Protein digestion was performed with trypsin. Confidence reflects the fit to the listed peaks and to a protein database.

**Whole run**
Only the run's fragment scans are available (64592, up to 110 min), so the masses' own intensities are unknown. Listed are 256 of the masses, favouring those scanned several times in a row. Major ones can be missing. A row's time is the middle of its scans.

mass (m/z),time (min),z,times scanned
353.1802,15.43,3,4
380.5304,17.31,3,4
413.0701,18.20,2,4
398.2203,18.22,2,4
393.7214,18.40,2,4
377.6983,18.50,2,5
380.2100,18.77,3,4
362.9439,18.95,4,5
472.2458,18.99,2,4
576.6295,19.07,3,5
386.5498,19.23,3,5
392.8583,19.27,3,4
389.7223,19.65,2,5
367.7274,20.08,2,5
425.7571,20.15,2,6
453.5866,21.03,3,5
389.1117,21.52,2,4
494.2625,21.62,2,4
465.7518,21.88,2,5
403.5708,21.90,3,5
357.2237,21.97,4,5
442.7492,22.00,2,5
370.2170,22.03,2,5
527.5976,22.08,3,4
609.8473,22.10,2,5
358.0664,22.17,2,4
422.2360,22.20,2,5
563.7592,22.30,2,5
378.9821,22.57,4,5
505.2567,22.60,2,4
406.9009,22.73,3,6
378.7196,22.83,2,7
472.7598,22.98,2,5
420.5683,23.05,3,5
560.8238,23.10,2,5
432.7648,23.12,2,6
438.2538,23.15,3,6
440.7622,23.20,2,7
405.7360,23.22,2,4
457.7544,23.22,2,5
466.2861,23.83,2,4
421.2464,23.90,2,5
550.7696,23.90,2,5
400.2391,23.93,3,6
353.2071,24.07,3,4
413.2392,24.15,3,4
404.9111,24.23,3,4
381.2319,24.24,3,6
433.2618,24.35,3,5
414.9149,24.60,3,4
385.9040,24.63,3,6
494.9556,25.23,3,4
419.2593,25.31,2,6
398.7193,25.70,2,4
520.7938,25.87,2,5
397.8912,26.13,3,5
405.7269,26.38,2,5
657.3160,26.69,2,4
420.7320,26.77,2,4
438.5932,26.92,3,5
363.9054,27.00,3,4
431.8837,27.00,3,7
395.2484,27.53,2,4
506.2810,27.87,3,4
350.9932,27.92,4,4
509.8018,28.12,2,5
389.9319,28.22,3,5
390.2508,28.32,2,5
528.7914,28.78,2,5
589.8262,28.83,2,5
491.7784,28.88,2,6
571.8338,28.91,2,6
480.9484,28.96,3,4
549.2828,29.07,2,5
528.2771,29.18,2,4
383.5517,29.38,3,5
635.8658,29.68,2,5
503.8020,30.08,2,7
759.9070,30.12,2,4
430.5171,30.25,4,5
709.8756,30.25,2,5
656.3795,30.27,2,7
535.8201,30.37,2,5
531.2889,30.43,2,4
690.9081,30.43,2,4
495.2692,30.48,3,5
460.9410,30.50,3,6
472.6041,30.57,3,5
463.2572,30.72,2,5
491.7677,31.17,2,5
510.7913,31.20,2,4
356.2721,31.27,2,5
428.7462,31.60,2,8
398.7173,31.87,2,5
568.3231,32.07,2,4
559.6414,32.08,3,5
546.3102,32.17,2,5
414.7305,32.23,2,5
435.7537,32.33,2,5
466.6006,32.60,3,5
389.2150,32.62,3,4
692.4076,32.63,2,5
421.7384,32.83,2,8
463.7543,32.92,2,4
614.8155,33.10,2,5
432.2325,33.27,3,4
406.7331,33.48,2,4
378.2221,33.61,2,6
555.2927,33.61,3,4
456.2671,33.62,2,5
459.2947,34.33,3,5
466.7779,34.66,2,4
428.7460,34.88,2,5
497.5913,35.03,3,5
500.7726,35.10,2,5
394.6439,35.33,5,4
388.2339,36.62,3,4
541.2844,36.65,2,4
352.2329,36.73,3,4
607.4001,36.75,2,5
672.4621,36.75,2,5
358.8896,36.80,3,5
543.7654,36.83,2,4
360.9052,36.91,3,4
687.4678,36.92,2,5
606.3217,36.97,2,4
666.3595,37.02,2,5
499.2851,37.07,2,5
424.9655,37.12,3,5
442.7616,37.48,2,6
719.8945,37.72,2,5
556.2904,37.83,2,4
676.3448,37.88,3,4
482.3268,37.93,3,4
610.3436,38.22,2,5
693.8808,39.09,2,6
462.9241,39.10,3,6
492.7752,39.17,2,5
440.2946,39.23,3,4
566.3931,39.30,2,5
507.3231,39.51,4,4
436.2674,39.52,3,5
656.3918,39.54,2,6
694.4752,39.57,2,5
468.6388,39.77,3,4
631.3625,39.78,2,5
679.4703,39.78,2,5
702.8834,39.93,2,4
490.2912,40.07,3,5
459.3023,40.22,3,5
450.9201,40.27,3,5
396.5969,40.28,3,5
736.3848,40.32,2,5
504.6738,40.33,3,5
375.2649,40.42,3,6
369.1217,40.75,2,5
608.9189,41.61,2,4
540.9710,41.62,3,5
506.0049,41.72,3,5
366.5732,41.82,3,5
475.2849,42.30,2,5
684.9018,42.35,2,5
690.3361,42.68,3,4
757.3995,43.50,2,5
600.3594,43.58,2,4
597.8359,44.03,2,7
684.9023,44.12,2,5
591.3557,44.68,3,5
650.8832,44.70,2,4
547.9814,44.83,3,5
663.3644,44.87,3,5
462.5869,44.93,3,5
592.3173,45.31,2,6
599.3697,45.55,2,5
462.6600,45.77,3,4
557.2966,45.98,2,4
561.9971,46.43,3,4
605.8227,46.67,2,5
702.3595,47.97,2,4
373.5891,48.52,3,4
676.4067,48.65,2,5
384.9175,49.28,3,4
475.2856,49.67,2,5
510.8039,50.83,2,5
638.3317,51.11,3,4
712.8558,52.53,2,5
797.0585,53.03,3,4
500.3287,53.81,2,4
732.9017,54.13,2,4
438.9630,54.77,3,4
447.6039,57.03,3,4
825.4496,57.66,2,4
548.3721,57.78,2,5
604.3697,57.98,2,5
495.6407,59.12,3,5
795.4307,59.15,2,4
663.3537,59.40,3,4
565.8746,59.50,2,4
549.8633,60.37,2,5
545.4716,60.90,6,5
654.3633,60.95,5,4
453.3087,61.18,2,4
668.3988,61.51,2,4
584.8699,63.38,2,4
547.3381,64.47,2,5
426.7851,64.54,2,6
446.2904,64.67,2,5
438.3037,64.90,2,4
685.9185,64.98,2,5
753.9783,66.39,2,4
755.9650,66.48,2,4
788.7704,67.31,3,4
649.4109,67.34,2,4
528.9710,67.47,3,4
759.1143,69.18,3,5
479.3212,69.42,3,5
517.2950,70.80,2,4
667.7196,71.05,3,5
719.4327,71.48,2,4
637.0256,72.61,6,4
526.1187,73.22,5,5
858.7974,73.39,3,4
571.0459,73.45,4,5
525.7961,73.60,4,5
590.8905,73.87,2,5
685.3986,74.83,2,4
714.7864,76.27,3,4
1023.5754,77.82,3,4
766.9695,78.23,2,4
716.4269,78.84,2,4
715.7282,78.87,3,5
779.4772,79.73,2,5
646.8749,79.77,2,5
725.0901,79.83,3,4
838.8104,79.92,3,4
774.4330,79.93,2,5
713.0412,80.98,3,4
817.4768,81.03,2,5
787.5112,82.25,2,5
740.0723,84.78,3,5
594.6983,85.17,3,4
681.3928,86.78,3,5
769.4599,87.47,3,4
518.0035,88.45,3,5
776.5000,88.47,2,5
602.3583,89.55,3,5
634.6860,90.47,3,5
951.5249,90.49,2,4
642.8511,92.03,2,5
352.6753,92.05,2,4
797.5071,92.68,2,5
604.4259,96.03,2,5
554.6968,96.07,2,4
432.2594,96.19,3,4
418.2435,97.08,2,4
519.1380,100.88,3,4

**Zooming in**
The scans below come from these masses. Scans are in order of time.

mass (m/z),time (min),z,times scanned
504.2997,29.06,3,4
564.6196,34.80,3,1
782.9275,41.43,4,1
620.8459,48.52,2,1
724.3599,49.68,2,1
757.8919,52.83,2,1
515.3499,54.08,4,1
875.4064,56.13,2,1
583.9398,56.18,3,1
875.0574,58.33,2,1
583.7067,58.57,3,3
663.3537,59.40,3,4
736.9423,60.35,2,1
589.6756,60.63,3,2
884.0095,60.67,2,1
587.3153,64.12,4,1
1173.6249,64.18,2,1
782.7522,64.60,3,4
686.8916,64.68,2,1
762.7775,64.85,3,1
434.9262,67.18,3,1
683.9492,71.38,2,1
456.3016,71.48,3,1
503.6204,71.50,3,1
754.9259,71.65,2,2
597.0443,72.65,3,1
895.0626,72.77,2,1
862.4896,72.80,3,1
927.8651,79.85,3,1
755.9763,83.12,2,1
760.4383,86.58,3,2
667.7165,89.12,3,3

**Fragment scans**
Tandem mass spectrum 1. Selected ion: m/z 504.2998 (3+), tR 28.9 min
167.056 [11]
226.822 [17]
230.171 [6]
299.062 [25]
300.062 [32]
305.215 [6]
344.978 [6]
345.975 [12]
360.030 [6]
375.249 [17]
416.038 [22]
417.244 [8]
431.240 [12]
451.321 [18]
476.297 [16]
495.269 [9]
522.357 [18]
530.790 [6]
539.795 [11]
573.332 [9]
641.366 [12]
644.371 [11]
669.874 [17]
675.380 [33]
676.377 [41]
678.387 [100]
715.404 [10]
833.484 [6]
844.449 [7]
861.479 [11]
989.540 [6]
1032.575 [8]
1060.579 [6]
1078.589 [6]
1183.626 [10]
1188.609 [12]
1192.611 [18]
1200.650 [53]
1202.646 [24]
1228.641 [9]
Suggested sequence: [TMTpro]-REAAEQAK[TMTpro]
Confidence in the match: 0.90
Fragment matches: 305.215 is tag ion; 417.244 is y(5)-NH3^2+; 431.240 is b(5)^2+; 451.321 is y(1); 495.269 is b(6)^2+; 522.357 is y(2); 530.790 is b(7)^2+; 573.332 is b(2)-NH3; 644.371 is b(3)-NH3; 715.404 is b(4)-NH3; 833.484 is y(5)-NH3; 844.449 is b(5)-NH3; 861.479 is b(5); 989.540 is b(6); 1032.575 is y(7)-H2O; 1060.579 is b(7)

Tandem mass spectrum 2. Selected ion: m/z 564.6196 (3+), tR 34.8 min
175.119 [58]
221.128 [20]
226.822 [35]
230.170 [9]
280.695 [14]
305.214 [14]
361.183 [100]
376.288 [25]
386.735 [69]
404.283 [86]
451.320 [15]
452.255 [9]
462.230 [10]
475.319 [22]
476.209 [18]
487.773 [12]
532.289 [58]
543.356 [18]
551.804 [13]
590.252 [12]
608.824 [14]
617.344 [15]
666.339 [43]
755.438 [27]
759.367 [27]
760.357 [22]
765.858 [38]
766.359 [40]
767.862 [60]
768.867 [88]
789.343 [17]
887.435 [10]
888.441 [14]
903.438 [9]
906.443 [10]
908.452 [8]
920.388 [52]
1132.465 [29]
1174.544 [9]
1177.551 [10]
Suggested sequence: [TMTpro]-VRPDMAQNN[Deamidated]ADR
Confidence in the match: 0.99
Fragment matches: 175.119 is y(1); 280.695 is b(2)^2+; 305.214 is tag ion; 361.183 is y(3); 376.288 is a(1); 386.735 is b(4)^2+; 404.283 is b(1); 452.255 is b(5)^2+; 476.209 is y(4); 487.773 is b(6)^2+; 543.356 is b(2)-NH3; 551.804 is b(7)^2+; 590.252 is y(5); 608.824 is b(8)^2+; 666.339 is b(9)^2+; 755.438 is b(4)-NH3; 759.367 is b(11)^2+; 789.343 is y(7); 920.388 is y(8); 1132.465 is y(10)

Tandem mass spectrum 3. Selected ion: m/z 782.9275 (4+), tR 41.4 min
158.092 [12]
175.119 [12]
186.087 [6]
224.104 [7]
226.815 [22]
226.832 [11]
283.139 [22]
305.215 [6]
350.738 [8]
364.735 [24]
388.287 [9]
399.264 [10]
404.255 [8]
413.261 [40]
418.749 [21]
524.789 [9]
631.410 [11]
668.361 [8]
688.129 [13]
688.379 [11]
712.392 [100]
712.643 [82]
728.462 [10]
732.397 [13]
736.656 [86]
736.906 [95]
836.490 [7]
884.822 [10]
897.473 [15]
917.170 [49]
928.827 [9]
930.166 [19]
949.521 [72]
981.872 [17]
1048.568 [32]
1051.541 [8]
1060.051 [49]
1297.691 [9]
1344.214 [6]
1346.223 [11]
Suggested sequence: NAPPPTK[TMTpro]PVETQTQSTVPDK[TMTpro]NDR
Confidence in the match: 0.90
Fragment matches: 158.092 is a(2); 175.119 is y(1); 186.087 is b(2); 283.139 is b(3); 305.215 is tag ion; 418.749 is y(4)^2+; 524.789 is y(6)^2+; 631.410 is int PTK[TMTpro]; 668.361 is y(9)^2+; 712.392 is y(20)^4+; 712.643 is y(20)^4+ isotope; 728.462 is int PPTK[TMTpro]; 732.397 is y(10)^2+; 736.656 is y(21)^4+; 736.906 is y(21)^4+ isotope; 836.490 is y(4); 884.822 is y(18)^3+; 917.170 is y(19)^3+; 949.521 is y(20)^3+; 981.872 is y(21)^3+; 1048.568 is y(6); 1051.541 is y(16)-NH3^2+; 1060.051 is y(16)^2+

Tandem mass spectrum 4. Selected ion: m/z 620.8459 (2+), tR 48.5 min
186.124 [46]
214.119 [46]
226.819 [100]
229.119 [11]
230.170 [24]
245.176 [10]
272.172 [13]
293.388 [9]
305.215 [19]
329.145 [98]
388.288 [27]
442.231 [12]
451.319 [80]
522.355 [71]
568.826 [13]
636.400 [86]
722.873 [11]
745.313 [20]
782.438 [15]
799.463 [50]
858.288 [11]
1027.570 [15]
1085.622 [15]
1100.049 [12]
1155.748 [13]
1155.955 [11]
Suggested sequence: NVDLYNAK[TMTpro]
Confidence in the match: 0.99
Fragment matches: 186.124 is a(2); 214.119 is b(2); 229.119 is int DL; 305.215 is tag ion; 329.145 is b(3); 442.231 is b(4); 451.319 is y(1); 522.355 is y(2); 636.400 is y(3); 782.438 is y(4)-NH3; 799.463 is y(4); 1027.570 is y(6)

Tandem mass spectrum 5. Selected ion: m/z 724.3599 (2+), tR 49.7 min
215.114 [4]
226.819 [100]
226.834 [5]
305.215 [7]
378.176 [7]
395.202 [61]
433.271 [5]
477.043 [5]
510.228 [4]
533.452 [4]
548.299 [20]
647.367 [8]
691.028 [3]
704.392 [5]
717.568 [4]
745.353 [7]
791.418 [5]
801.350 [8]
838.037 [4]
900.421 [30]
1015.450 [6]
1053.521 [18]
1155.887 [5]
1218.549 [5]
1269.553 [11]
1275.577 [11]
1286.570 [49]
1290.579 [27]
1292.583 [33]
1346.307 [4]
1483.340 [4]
Suggested sequence: [TMTpro]-QDVGSFDYGR
Confidence in the match: 0.99
Fragment matches: 215.114 is y(2)-NH3; 305.215 is tag ion; 378.176 is y(3)-NH3; 395.202 is y(3); 433.271 is b(1); 510.228 is y(4); 548.299 is b(2); 647.367 is b(3); 704.392 is b(4); 791.418 is b(5); 801.350 is y(7); 900.421 is y(8); 1015.450 is y(9); 1053.521 is b(7)

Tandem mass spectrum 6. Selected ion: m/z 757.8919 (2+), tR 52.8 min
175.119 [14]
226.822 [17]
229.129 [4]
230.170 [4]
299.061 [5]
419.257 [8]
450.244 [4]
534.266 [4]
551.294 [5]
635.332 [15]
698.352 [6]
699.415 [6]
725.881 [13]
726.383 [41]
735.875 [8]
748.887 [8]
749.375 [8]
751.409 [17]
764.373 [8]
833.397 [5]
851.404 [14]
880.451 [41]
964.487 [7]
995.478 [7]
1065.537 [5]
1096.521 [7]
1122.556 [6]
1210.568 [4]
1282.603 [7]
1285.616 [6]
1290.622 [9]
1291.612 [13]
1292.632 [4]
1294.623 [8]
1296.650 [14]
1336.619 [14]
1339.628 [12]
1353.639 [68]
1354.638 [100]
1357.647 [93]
Suggested sequence: [TMTpro]-NTDESITGFAR
Confidence in the match: 0.99
Fragment matches: 175.119 is y(1); 229.129 is y(2)-NH3; 419.257 is b(1); 450.244 is y(4); 534.266 is y(5)-NH3; 551.294 is y(5); 635.332 is b(3); 748.887 is prec-H2O^2+; 749.375 is prec-NH3^2+; 751.409 is y(7); 764.373 is b(4); 833.397 is b(5)-H2O; 851.404 is b(5); 880.451 is y(8); 964.487 is b(6); 995.478 is y(9); 1065.537 is b(7); 1096.521 is y(10); 1122.556 is b(8)

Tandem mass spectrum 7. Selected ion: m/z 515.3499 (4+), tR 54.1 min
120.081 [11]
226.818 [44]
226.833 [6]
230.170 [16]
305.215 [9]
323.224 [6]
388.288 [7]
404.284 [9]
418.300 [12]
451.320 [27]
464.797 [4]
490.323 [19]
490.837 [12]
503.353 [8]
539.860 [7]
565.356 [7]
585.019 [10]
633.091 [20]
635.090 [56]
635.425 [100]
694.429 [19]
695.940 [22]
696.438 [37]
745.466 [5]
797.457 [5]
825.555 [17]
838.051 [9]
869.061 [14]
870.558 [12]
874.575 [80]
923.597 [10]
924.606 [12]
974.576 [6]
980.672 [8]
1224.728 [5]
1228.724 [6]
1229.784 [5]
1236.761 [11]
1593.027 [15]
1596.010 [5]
Suggested sequence: [TMTpro]-K[TMTpro]IEVPK[TMTpro]K[TMTpro]
Confidence in the match: 0.85
Fragment matches: 305.215 is tag ion; 451.320 is y(1); 490.323 is b(3)^2+; 490.837 is y(3)^2+; 539.860 is b(4)^2+; 980.672 is y(3)

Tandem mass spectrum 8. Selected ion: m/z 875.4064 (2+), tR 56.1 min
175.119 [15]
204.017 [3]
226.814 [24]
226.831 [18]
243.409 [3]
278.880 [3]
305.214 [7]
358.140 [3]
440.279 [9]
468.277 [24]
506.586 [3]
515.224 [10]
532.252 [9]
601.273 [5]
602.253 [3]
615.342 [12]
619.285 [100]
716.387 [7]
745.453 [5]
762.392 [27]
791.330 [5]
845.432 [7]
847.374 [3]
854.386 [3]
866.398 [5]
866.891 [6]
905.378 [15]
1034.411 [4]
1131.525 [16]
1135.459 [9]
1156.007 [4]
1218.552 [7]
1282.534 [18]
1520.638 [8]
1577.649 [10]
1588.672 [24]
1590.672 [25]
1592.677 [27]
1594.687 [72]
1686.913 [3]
Suggested sequence: [TMTpro]-YFTENGDSPMER
Confidence in the match: 0.99
Fragment matches: 175.119 is y(1); 305.214 is tag ion; 358.140 is int PME; 440.279 is a(1); 468.277 is b(1); 515.224 is y(4)-NH3; 532.252 is y(4); 601.273 is y(5)-H2O; 602.253 is y(5)-NH3; 615.342 is b(2); 619.285 is y(5); 716.387 is b(3); 791.330 is y(7); 845.432 is b(4); 866.398 is prec-H2O^2+; 866.891 is prec-NH3^2+; 905.378 is y(8); 1034.411 is y(9); 1131.525 is b(7); 1135.459 is y(10); 1218.552 is b(8); 1282.534 is y(11)

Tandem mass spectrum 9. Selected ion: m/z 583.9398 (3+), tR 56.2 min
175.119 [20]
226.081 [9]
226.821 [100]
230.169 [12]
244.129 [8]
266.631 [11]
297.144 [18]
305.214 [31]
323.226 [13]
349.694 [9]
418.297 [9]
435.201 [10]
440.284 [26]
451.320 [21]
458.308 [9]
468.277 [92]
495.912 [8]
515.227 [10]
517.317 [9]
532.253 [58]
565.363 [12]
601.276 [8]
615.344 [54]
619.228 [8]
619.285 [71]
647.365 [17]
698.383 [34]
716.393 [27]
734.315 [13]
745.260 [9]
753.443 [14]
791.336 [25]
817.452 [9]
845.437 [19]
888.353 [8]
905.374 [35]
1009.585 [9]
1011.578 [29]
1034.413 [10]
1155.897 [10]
Same neutral mass as scan 8, in a different charge state and at about the same time. Recurring here: scan 8's b(3), b(4), y(1), y(4), y(5), y(7), y(8) and y(9).
Suggested sequence: [TMTpro]-YFTENGDSPMER
Confidence in the match: 0.99
Fragment matches: 175.119 is y(1); 266.631 is y(4)^2+; 305.214 is tag ion; 435.201 is y(3); 440.284 is a(1); 468.277 is b(1); 515.227 is y(4)-NH3; 532.253 is y(4); 601.276 is y(5)-H2O; 615.344 is b(2); 619.285 is y(5); 698.383 is b(3)-H2O; 716.393 is b(3); 734.315 is y(6); 791.336 is y(7); 845.437 is b(4); 888.353 is y(8)-NH3; 905.374 is y(8); 1034.413 is y(9)

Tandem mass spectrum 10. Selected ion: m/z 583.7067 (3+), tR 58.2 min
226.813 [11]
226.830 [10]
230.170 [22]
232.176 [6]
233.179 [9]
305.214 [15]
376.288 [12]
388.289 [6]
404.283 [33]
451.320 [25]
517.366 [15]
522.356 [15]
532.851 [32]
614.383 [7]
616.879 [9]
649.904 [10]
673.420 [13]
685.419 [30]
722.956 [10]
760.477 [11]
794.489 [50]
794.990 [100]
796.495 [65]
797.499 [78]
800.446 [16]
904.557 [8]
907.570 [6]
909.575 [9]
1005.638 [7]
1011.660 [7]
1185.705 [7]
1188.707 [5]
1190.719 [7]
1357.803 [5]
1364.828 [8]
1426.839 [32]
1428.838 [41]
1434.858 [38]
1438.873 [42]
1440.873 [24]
Suggested sequence: [TMTpro]-VLK[TMTpro]DYAK[TMTpro]
Confidence in the match: 0.99
Fragment matches: 305.214 is tag ion; 376.288 is a(1); 404.283 is b(1); 451.320 is y(1); 517.366 is b(2); 522.356 is y(2); 532.851 is b(4)^2+; 614.383 is b(5)^2+; 616.879 is y(5)^2+; 649.904 is b(6)^2+; 673.420 is y(6)^2+; 685.419 is y(3); 800.446 is y(4)

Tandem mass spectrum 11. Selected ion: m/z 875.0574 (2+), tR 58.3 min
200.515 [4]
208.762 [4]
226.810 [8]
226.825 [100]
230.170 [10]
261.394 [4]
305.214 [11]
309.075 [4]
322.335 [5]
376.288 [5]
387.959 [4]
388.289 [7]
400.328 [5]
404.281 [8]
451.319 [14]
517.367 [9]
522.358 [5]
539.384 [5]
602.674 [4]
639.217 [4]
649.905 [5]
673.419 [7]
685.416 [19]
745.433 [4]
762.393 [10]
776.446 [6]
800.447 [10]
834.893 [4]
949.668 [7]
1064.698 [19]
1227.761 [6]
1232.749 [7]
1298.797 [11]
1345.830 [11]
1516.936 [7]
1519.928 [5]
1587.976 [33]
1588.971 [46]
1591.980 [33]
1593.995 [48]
Same neutral mass as scan 10, at another charge and at about the same time. Recurring here: that scan's b(1), b(2), b(6)^2+, y(1), y(2), y(3), y(4) and y(6)^2+.
Suggested sequence: [TMTpro]-VLK[TMTpro]DYAK[TMTpro]
Confidence in the match: 0.99
Fragment matches: 305.214 is tag ion; 376.288 is a(1); 404.281 is b(1); 451.319 is y(1); 517.367 is b(2); 522.358 is y(2); 649.905 is b(6)^2+; 673.419 is y(6)^2+; 685.416 is y(3); 800.447 is y(4); 949.668 is b(3); 1064.698 is b(4); 1227.761 is b(5); 1232.749 is y(5); 1298.797 is b(6); 1345.830 is y(6)

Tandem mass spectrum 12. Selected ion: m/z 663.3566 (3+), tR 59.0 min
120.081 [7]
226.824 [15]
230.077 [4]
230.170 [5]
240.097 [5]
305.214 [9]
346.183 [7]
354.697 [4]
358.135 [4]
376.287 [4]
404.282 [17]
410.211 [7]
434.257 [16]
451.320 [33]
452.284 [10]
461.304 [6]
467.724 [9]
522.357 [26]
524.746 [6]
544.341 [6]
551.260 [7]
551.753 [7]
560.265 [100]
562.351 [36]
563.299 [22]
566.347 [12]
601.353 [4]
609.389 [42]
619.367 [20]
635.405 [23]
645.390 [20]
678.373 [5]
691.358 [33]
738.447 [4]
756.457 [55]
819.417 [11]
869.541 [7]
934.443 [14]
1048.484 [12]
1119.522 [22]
Suggested sequence: [TMTpro]-EEQQDNAIFSAK[TMTpro]
Confidence in the match: 0.99
Fragment matches: 120.081 is immonium F; 230.077 is int DN; 305.214 is tag ion; 358.135 is int QDN; 434.257 is b(1); 451.320 is y(1); 522.357 is y(2); 563.299 is b(2); 609.389 is y(3); 691.358 is b(3); 738.447 is y(4)-H2O; 756.457 is y(4); 819.417 is b(4); 869.541 is y(5); 934.443 is b(5); 1048.484 is b(6); 1119.522 is b(7)

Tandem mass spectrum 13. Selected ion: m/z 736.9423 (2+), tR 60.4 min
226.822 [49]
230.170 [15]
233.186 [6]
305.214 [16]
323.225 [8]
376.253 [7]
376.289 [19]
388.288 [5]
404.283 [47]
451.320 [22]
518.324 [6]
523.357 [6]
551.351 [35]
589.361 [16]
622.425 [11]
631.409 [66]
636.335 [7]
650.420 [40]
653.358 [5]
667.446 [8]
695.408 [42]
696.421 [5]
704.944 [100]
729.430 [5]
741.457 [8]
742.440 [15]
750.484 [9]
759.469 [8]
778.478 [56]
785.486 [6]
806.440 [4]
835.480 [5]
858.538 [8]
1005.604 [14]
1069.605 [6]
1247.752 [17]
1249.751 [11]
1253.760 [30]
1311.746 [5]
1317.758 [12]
Suggested sequence: [TMTpro]-VFVQPM[Oxidation]K[TMTpro]
Confidence in the match: 0.99
Fragment matches: 305.214 is tag ion; 376.289 is a(1); 404.283 is b(1); 451.320 is y(1); 523.357 is a(2); 551.351 is b(2); 622.425 is a(3); 631.409 is y(3)-CH4SO; 650.420 is b(3); 695.408 is y(3); 704.944 is prec-CH4SO^2+; 750.484 is a(4); 759.469 is y(4)-CH4SO; 778.478 is b(4); 806.440 is y(4)-NH3; 858.538 is y(5)-CH4SO; 1005.604 is y(6)-CH4SO; 1069.605 is y(6)

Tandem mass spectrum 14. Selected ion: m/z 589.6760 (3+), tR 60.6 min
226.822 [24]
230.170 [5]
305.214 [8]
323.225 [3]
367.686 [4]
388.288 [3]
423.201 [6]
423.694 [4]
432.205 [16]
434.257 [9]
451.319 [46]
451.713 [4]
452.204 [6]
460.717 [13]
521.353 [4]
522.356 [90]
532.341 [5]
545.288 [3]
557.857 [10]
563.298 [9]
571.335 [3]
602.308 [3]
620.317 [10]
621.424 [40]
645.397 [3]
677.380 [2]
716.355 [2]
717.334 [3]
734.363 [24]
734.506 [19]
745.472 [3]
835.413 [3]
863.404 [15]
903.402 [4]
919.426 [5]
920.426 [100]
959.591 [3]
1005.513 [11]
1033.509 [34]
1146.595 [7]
Suggested sequence: [TMTpro]-EEGNEGILVAK[TMTpro]
Confidence in the match: 0.99
Fragment matches: 305.214 is tag ion; 434.257 is b(1); 451.319 is y(1); 522.356 is y(2); 545.288 is b(2)-H2O; 563.298 is b(2); 602.308 is b(3)-H2O; 620.317 is b(3); 621.424 is y(3); 716.355 is b(4)-H2O; 717.334 is b(4)-NH3; 734.363 is b(4); 734.506 is y(4); 835.413 is a(5); 863.404 is b(5); 903.402 is b(6)-NH3; 920.426 is b(6); 1005.513 is a(7); 1033.509 is b(7); 1146.595 is b(8)

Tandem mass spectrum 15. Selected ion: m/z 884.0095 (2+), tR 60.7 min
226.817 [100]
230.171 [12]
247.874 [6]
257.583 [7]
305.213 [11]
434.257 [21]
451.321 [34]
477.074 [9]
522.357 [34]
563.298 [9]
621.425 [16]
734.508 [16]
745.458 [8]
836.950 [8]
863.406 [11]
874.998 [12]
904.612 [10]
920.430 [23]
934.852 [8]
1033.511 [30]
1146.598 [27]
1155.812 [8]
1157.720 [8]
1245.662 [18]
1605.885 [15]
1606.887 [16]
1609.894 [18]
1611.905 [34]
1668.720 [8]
Same neutral mass as scan 14, in a different charge state and at about the same time. Recurring here: scan 14's b(5), b(6), b(7), b(8), y(1), y(2), y(3) and y(4).
Suggested sequence: [TMTpro]-EEGNEGILVAK[TMTpro]
Confidence in the match: 0.99
Fragment matches: 305.213 is tag ion; 434.257 is b(1); 451.321 is y(1); 522.357 is y(2); 563.298 is b(2); 621.425 is y(3); 734.508 is y(4); 863.406 is b(5); 874.998 is prec-H2O^2+; 904.612 is y(6); 920.430 is b(6); 1033.511 is b(7); 1146.598 is b(8); 1245.662 is b(9)

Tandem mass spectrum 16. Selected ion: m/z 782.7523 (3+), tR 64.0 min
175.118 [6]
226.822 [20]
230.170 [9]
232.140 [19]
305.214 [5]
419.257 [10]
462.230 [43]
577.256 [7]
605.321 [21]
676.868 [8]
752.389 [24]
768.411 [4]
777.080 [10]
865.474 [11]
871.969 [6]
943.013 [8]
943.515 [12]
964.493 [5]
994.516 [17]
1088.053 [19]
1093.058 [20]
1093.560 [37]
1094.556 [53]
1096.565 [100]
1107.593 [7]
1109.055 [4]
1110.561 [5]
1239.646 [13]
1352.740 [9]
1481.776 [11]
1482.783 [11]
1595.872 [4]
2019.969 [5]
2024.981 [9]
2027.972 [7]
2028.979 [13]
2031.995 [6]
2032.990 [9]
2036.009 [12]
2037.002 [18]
Suggested sequence: [TMTpro]-NGEFIEITEK[TMTpro]DTEGR
Confidence in the match: 0.99
Fragment matches: 175.118 is y(1); 232.140 is y(2); 305.214 is tag ion; 419.257 is b(1); 462.230 is y(4); 577.256 is y(5); 605.321 is b(3); 676.868 is y(9)^2+; 752.389 is b(4); 777.080 is prec-NH3^3+; 865.474 is b(5); 943.013 is b(11)^2+; 943.515 is b(11)^2+ isotope; 964.493 is y(14)^2+; 994.516 is b(6); 1107.593 is b(7); 1239.646 is y(8); 1352.740 is y(9); 1481.776 is y(10); 1482.783 is y(10) isotope

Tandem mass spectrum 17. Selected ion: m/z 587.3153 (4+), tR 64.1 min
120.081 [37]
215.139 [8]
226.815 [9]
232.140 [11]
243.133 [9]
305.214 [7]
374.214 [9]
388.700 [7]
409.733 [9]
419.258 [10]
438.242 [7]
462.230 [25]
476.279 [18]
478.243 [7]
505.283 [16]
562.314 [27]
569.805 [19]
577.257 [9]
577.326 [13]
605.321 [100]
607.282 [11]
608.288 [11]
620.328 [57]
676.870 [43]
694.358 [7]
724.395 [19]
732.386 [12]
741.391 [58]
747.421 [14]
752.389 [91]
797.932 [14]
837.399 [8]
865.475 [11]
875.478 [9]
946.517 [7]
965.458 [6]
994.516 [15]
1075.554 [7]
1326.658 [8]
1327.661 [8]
Same neutral mass as scan 16, in a different charge state and at about the same time. Shared peaks include scan 16's b(3), b(4), b(5), b(6), y(2), y(4), y(5) and y(9)^2+.
Suggested sequence: [TMTpro]-NGEFIEITEK[TMTpro]DTEGR
Confidence in the match: 0.99
Fragment matches: 120.081 is immonium F; 215.139 is int IT; 232.140 is y(2); 243.133 is int IE; 305.214 is tag ion; 419.258 is b(1); 462.230 is y(4); 476.279 is b(2); 505.283 is y(6)^2+; 569.805 is y(7)^2+; 577.257 is y(5); 577.326 is a(3); 605.321 is b(3); 620.328 is y(8)^2+; 676.870 is y(9)^2+; 724.395 is a(4); 732.386 is y(10)-H2O^2+; 741.391 is y(10)^2+; 752.389 is b(4); 797.932 is y(11)^2+; 865.475 is b(5); 994.516 is b(6)

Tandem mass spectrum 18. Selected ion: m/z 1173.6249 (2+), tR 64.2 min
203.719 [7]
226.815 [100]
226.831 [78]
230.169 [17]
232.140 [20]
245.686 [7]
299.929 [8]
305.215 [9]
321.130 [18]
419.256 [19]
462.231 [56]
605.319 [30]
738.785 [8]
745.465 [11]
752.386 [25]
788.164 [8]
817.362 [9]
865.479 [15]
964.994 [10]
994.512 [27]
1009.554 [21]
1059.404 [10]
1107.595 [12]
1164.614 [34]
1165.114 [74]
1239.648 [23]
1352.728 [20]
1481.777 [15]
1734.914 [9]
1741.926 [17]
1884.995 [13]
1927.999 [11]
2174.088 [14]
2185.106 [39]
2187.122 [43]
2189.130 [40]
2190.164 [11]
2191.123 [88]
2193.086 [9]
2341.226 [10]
Same neutral mass as scan 16, at another charge and at about the same time. Shared peaks include that scan's b(5), b(6), b(7), y(2), y(4), y(8), y(9) and y(10).
Suggested sequence: [TMTpro]-NGEFIEITEK[TMTpro]DTEGR
Confidence in the match: 0.99
Fragment matches: 232.140 is y(2); 305.215 is tag ion; 419.256 is b(1); 462.231 is y(4); 605.319 is b(3); 752.386 is b(4); 865.479 is b(5); 994.512 is b(6); 1009.554 is y(6); 1107.595 is b(7); 1164.614 is prec-H2O^2+; 1165.114 is prec-NH3^2+; 1239.648 is y(8); 1352.728 is y(9); 1481.777 is y(10); 1741.926 is y(12); 1884.995 is b(11); 1927.999 is y(14)

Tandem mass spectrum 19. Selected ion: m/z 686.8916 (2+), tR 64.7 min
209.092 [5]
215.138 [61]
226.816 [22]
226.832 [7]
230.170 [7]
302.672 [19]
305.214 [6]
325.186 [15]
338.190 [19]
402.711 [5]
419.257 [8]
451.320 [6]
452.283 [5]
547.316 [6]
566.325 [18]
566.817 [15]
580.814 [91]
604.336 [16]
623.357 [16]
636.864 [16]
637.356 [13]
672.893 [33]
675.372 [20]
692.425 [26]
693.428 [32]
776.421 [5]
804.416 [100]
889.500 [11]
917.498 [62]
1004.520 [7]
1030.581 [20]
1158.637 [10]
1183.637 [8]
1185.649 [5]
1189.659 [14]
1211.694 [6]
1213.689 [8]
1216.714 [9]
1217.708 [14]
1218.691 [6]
Suggested sequence: [TMTpro]-NQGAELIQPV
Confidence in the match: 0.99
Fragment matches: 215.138 is y(2); 305.214 is tag ion; 325.186 is y(3)-H2O; 419.257 is b(1); 452.283 is int LIQP; 547.316 is b(2); 604.336 is b(3); 675.372 is b(4); 776.421 is a(5); 804.416 is b(5); 889.500 is a(6); 917.498 is b(6); 1030.581 is b(7); 1158.637 is b(8)

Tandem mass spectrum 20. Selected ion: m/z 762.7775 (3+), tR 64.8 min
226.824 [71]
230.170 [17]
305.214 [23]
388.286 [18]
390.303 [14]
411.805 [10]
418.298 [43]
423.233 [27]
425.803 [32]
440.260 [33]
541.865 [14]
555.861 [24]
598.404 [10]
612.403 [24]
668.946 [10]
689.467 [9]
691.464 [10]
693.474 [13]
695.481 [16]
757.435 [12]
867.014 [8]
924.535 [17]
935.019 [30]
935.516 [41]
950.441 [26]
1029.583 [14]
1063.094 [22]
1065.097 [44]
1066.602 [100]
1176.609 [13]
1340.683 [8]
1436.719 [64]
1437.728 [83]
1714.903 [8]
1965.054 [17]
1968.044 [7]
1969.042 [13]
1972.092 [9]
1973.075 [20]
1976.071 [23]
Suggested sequence: [TMTpro]-IK[TMTpro]PYLLNN[Ammonia-loss]GQNPPAR
Confidence in the match: 0.30
Runners-up: [TMTpro]-IK[TMTpro]PYLLN[Ammonia-loss]NGQNPPAR (0.30); [TMTpro]-IK[TMTpro]PYLLNNGQ[Ammonia-loss]NPPAR (0.15)
Positional isomers that this scan does not fully resolve.
Fragment matches for the first candidate: 305.214 is tag ion; 390.303 is a(1); 418.298 is b(1); 423.233 is y(4)-NH3; 425.803 is b(2)^2+; 440.260 is y(4); 555.861 is b(4)^2+; 612.403 is b(5)^2+; 668.946 is b(6)^2+; 867.014 is b(10)^2+; 935.019 is y(14)^2+; 935.516 is y(14)^2+ isotope; 950.441 is y(9); 1176.609 is y(11); 1436.719 is y(13); 1437.728 is y(13) isotope

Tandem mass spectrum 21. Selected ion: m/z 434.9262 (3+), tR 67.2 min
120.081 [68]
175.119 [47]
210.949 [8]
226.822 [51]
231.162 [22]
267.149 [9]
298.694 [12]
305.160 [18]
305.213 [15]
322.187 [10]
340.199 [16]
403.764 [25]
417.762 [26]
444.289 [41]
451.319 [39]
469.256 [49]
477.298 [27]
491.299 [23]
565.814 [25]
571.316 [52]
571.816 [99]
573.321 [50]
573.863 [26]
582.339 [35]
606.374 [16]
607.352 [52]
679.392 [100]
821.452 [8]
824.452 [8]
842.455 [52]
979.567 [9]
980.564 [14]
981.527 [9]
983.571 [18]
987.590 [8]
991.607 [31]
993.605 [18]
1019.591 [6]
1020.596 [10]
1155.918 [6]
Suggested sequence: [TMTpro]-RYPLFFR
Confidence in the match: 0.99
Fragment matches: 120.081 is immonium F; 175.119 is y(1); 231.162 is b(1)^2+; 305.160 is y(2)-NH3; 305.213 is tag ion; 322.187 is y(2); 340.199 is y(5)^2+; 417.762 is b(4)^2+; 469.256 is y(3); 491.299 is b(5)^2+; 582.339 is y(4); 606.374 is b(2)-H2O; 607.352 is b(2)-NH3; 679.392 is y(5); 842.455 is y(6)

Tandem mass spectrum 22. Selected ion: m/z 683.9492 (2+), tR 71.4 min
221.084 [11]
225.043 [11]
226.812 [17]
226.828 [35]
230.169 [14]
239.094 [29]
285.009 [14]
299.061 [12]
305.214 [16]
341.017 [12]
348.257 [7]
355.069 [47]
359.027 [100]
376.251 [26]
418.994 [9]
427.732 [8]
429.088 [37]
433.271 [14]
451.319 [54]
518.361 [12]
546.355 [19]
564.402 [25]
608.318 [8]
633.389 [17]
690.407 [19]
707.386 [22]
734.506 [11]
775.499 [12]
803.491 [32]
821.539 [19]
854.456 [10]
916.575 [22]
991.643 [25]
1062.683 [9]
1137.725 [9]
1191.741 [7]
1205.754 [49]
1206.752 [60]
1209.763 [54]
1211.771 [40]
Suggested sequence: [TMTpro]-AGLSGLIK[TMTpro]
Confidence in the match: 0.99
Fragment matches: 305.214 is tag ion; 348.257 is a(1); 376.251 is b(1); 433.271 is b(2); 451.319 is y(1); 518.361 is a(3); 546.355 is b(3); 564.402 is y(2); 633.389 is b(4); 690.407 is b(5); 734.506 is y(4); 775.499 is a(6); 803.491 is b(6); 821.539 is y(5); 916.575 is b(7); 991.643 is y(7)

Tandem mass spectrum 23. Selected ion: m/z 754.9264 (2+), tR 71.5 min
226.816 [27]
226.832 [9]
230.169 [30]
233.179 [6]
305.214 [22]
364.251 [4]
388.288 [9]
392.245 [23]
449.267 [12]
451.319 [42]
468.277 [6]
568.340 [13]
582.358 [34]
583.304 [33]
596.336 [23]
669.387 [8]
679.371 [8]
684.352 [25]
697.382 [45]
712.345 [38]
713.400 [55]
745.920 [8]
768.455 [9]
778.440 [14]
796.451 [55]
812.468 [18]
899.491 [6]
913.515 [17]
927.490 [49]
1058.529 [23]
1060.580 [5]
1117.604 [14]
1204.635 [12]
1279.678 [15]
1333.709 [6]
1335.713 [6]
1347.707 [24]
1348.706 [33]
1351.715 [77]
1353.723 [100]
Suggested sequence: [TMTpro]-SGFTVMMK[TMTpro]
Confidence in the match: 0.99
Fragment matches: 305.214 is tag ion; 364.251 is a(1); 392.245 is b(1); 449.267 is b(2); 451.319 is y(1); 568.340 is a(3); 582.358 is y(2); 596.336 is b(3); 669.387 is a(4); 679.371 is b(4)-H2O; 697.382 is b(4); 713.400 is y(3); 745.920 is prec-H2O^2+; 768.455 is a(5); 778.440 is b(5)-H2O; 796.451 is b(5); 812.468 is y(4); 899.491 is a(6); 913.515 is y(5); 927.490 is b(6); 1058.529 is b(7); 1060.580 is y(6); 1117.604 is y(7)

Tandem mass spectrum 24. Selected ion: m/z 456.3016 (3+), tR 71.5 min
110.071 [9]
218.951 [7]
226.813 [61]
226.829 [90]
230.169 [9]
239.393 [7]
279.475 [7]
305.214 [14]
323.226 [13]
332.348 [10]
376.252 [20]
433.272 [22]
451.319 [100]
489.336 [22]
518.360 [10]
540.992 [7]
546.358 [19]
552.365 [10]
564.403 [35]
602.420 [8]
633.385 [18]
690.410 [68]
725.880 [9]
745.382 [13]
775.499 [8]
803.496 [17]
Same neutral mass as scan 22, in a different charge state and at about the same time. Recurring here: that scan's b(1), b(2), b(3), b(4), b(5), b(6), y(1) and y(2).
Suggested sequence: [TMTpro]-AGLSGLIK[TMTpro]
Confidence in the match: 0.99
Fragment matches: 305.214 is tag ion; 376.252 is b(1); 433.272 is b(2); 451.319 is y(1); 518.360 is a(3); 546.358 is b(3); 564.403 is y(2); 633.385 is b(4); 690.410 is b(5); 775.499 is a(6); 803.496 is b(6)

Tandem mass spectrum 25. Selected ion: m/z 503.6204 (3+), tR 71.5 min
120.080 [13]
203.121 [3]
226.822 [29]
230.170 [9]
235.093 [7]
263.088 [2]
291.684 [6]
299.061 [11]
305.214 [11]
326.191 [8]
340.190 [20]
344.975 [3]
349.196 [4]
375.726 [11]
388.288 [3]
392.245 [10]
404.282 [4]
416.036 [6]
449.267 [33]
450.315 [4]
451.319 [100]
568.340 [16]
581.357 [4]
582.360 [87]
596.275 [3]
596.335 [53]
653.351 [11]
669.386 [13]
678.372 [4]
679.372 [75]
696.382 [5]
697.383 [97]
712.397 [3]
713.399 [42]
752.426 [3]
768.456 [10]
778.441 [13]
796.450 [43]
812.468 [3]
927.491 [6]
Same neutral mass as scan 23, at another charge and at about the same time. Shared peaks include that scan's b(3), b(4), b(5), b(6), y(1), y(2), y(3) and y(4).
Suggested sequence: [TMTpro]-SGFTVMMK[TMTpro]
Confidence in the match: 0.99
Fragment matches: 120.080 is immonium F; 235.093 is int MM-CO; 263.088 is int MM; 291.684 is y(2)^2+; 305.214 is tag ion; 392.245 is b(1); 449.267 is b(2); 451.319 is y(1); 568.340 is a(3); 582.360 is y(2); 596.335 is b(3); 669.386 is a(4); 679.372 is b(4)-H2O; 697.383 is b(4); 713.399 is y(3); 768.456 is a(5); 778.441 is b(5)-H2O; 796.450 is b(5); 812.468 is y(4); 927.491 is b(6)

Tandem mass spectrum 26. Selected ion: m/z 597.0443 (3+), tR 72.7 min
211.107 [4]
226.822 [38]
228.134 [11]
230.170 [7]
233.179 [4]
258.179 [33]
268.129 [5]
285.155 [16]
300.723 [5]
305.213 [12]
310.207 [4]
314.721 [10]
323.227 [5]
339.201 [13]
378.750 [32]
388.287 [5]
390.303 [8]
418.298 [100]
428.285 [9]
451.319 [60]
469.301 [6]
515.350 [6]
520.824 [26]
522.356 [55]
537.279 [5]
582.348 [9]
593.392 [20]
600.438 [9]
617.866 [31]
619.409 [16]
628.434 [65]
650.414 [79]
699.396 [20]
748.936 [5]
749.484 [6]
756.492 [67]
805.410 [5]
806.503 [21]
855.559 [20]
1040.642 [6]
Suggested sequence: [TMTpro]-LPIQVQGVGAAK[TMTpro]
Confidence in the match: 0.99
Fragment matches: 228.134 is int QV; 285.155 is int VQG; 305.213 is tag ion; 339.201 is int PIQ; 390.303 is a(1); 418.298 is b(1); 451.319 is y(1); 515.350 is b(2); 522.356 is y(2); 593.392 is y(3); 600.438 is a(3); 628.434 is b(3); 650.414 is y(4); 749.484 is y(5); 756.492 is b(4); 806.503 is y(6); 855.559 is b(5); 1040.642 is b(7)

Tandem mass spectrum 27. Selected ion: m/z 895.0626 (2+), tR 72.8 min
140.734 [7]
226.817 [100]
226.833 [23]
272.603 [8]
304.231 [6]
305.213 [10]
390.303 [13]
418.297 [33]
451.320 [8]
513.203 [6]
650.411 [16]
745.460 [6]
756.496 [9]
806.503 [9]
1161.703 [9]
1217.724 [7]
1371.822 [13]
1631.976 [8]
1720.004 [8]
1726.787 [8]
The same neutral mass as scan 26, in a different charge state and at about the same time. Shared peaks include that scan's b(1), b(4), y(1), y(4) and y(6).
Suggested sequence: [TMTpro]-LPIQVQGVGAAK[TMTpro]
Confidence in the match: 0.99
Fragment matches: 305.213 is tag ion; 390.303 is a(1); 418.297 is b(1); 451.320 is y(1); 650.411 is y(4); 756.496 is b(4); 806.503 is y(6); 1161.703 is y(9); 1371.822 is y(11)

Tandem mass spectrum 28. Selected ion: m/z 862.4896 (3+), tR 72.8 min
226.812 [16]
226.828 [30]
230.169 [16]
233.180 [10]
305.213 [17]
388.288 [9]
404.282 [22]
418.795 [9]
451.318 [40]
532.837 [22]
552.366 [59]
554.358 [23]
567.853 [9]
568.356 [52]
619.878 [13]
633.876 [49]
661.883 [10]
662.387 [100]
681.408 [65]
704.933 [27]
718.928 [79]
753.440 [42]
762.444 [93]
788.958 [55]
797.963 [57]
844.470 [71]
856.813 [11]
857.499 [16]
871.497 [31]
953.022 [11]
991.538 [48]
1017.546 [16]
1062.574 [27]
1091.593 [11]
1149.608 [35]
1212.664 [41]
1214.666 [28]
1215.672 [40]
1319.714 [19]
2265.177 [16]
Suggested sequence: [TMTpro]-VK[TMTpro]GGNAMGLSAFYETK[TMTpro]
Confidence in the match: 0.99
Fragment matches: 305.213 is tag ion; 404.282 is b(1); 418.795 is b(2)^2+; 451.318 is y(1); 532.837 is b(5)^2+; 552.366 is y(2); 568.356 is b(6)^2+; 633.876 is b(7)^2+; 662.387 is b(8)^2+; 681.408 is y(3); 718.928 is b(9)^2+; 753.440 is b(10)-H2O^2+; 762.444 is b(10)^2+; 788.958 is b(11)-H2O^2+; 797.963 is b(11)^2+; 844.470 is y(4); 856.813 is prec-NH3^3+; 871.497 is b(12)^2+; 953.022 is b(13)^2+; 991.538 is y(5); 1017.546 is b(14)^2+; 1062.574 is y(6); 1091.593 is y(15)^2+; 1149.608 is y(7); 1319.714 is y(9)

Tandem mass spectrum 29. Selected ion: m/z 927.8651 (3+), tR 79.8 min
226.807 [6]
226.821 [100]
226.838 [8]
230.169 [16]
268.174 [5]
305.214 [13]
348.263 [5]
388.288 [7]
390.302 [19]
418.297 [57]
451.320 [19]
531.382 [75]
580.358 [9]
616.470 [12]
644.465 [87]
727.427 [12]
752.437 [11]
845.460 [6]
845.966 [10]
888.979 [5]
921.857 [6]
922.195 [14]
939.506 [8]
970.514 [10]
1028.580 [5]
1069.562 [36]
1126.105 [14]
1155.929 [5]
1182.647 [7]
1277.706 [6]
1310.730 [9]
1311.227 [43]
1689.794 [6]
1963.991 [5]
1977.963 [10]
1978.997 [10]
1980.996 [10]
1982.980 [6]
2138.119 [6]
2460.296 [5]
Suggested sequence: [TMTpro]-LLLPYTSGETK[TMTpro]NEFEK[TMTpro]
Confidence in the match: 0.99
Fragment matches: 305.214 is tag ion; 390.302 is a(1); 418.297 is b(1); 451.320 is y(1); 531.382 is b(2); 580.358 is y(2); 616.470 is a(3); 644.465 is b(3); 727.427 is y(3); 752.437 is y(7)^2+; 845.460 is y(9)^2+; 845.966 is y(9)^2+ isotope; 888.979 is y(10)^2+; 921.857 is prec-H2O^3+; 922.195 is prec-NH3^3+; 939.506 is y(11)^2+; 970.514 is y(5); 1069.562 is y(13)^2+; 1126.105 is y(14)^2+; 1182.647 is y(15)^2+; 2138.119 is y(13)

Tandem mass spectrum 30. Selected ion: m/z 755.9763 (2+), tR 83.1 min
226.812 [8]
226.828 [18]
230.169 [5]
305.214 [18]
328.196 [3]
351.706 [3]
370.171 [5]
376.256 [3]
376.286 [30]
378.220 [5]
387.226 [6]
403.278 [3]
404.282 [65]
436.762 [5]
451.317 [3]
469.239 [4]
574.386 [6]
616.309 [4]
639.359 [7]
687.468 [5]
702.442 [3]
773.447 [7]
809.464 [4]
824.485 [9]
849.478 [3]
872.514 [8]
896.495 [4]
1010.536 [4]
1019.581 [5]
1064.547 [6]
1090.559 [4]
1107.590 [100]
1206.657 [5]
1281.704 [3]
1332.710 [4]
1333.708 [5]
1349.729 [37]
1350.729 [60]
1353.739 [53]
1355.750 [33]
Suggested sequence: [TMTpro]-VGLIPFEK[TMTpro]
Confidence in the match: 0.35
Fragment matches: 305.214 is tag ion; 376.286 is a(1); 404.282 is b(1); 451.317 is y(1); 574.386 is b(3); 687.468 is b(4); 824.485 is y(4)
Probably co-isolated: [TMTpro]-VPNSAVFFLGR (2+, m/z 755.94): 639.359 is y(5); 773.447 is b(5); 809.464 is y(7); 872.514 is b(6); 896.495 is y(8); 1010.536 is y(9); 1019.581 is b(7); 1107.590 is y(10)

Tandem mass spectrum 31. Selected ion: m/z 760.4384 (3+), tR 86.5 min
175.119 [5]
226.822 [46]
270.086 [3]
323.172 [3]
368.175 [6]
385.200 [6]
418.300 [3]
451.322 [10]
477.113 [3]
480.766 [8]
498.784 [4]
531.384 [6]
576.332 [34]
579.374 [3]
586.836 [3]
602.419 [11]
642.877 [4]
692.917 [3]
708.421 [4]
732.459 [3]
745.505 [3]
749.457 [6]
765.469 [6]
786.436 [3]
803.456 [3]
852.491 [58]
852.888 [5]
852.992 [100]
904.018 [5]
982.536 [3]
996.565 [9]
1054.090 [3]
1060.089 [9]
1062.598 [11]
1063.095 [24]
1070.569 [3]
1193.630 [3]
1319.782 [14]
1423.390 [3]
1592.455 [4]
Suggested sequence: [TMTpro]-GVDPMRPLLPPQSLWLR
Confidence in the match: 0.90
Fragment matches: 175.119 is y(1); 323.172 is int PPQ; 385.200 is int PMR; 480.766 is b(6)^2+; 498.784 is y(8)^2+; 576.332 is b(3); 708.421 is int PMRPLL; 803.456 is b(12)^2+; 852.491 is y(14)^2+; 852.992 is y(14)^2+ isotope; 996.565 is y(8); 1319.782 is y(11)

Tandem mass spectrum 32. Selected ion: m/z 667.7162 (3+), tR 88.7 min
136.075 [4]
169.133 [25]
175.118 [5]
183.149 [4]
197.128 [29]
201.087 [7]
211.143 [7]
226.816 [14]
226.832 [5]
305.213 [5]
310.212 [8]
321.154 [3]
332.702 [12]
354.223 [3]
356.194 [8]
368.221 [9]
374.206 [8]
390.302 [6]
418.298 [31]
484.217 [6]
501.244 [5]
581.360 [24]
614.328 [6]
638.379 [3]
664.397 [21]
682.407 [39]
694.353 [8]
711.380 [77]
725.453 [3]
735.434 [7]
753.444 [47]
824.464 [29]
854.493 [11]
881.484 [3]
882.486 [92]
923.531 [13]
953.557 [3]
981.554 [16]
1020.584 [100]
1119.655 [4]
Suggested sequence: [TMTpro]-LYTAEVPVLPLYYR
Confidence in the match: 0.99
Fragment matches: 136.075 is immonium Y; 169.133 is int VP-CO; 175.118 is y(1); 183.149 is int LP-CO; 197.128 is int VP; 201.087 is int AE; 211.143 is int LP; 305.213 is tag ion; 310.212 is int PVL; 321.154 is y(2)-NH3; 356.194 is y(5)^2+; 374.206 is int PLY; 390.302 is a(1); 418.298 is b(1); 484.217 is y(3)-NH3; 501.244 is y(3); 581.360 is b(2); 614.328 is y(4); 664.397 is b(3)-H2O; 682.407 is b(3); 694.353 is y(5)-NH3; 711.380 is y(5); 725.453 is a(4); 735.434 is b(4)-H2O; 753.444 is b(4); 824.464 is y(6); 854.493 is a(5); 882.486 is b(5); 923.531 is y(7); 953.557 is a(6); 981.554 is b(6); 1020.584 is y(8); 1119.655 is y(9)

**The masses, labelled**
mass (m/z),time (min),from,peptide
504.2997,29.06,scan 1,[TMTpro]-REAAEQAK[TMTpro]
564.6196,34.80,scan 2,[TMTpro]-VRPDMAQNN[Deamidated]ADR
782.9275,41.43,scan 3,NAPPPTK[TMTpro]PVETQTQSTVPDK[TMTpro]NDR
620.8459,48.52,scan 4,NVDLYNAK[TMTpro]
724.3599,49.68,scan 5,[TMTpro]-QDVGSFDYGR
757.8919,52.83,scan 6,[TMTpro]-NTDESITGFAR
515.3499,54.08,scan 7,[TMTpro]-K[TMTpro]IEVPK[TMTpro]K[TMTpro]
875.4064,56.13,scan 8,[TMTpro]-YFTENGDSPMER
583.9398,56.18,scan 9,[TMTpro]-YFTENGDSPMER
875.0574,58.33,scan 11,[TMTpro]-VLK[TMTpro]DYAK[TMTpro]
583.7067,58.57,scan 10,[TMTpro]-VLK[TMTpro]DYAK[TMTpro]
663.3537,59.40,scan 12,[TMTpro]-EEQQDNAIFSAK[TMTpro]
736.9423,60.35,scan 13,[TMTpro]-VFVQPM[Oxidation]K[TMTpro]
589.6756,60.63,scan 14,[TMTpro]-EEGNEGILVAK[TMTpro]
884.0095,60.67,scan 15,[TMTpro]-EEGNEGILVAK[TMTpro]
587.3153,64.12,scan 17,[TMTpro]-NGEFIEITEK[TMTpro]DTEGR
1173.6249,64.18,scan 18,[TMTpro]-NGEFIEITEK[TMTpro]DTEGR
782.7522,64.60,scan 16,[TMTpro]-NGEFIEITEK[TMTpro]DTEGR
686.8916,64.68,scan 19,[TMTpro]-NQGAELIQPV
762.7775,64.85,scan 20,[TMTpro]-IK[TMTpro]PYLLNN[Ammonia-loss]GQNPPAR (only a guess)
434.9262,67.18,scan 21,[TMTpro]-RYPLFFR
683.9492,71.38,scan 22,[TMTpro]-AGLSGLIK[TMTpro]
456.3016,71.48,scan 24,[TMTpro]-AGLSGLIK[TMTpro]
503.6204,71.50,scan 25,[TMTpro]-SGFTVMMK[TMTpro]
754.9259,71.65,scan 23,[TMTpro]-SGFTVMMK[TMTpro]
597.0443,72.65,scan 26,[TMTpro]-LPIQVQGVGAAK[TMTpro]
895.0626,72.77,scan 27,[TMTpro]-LPIQVQGVGAAK[TMTpro]
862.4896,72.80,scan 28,[TMTpro]-VK[TMTpro]GGNAMGLSAFYETK[TMTpro]
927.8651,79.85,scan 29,[TMTpro]-LLLPYTSGETK[TMTpro]NEFEK[TMTpro]
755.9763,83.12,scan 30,[TMTpro]-VGLIPFEK[TMTpro] (only a guess)
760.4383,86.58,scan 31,[TMTpro]-GVDPMRPLLPPQSLWLR
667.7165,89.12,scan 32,[TMTpro]-LYTAEVPVLPLYYR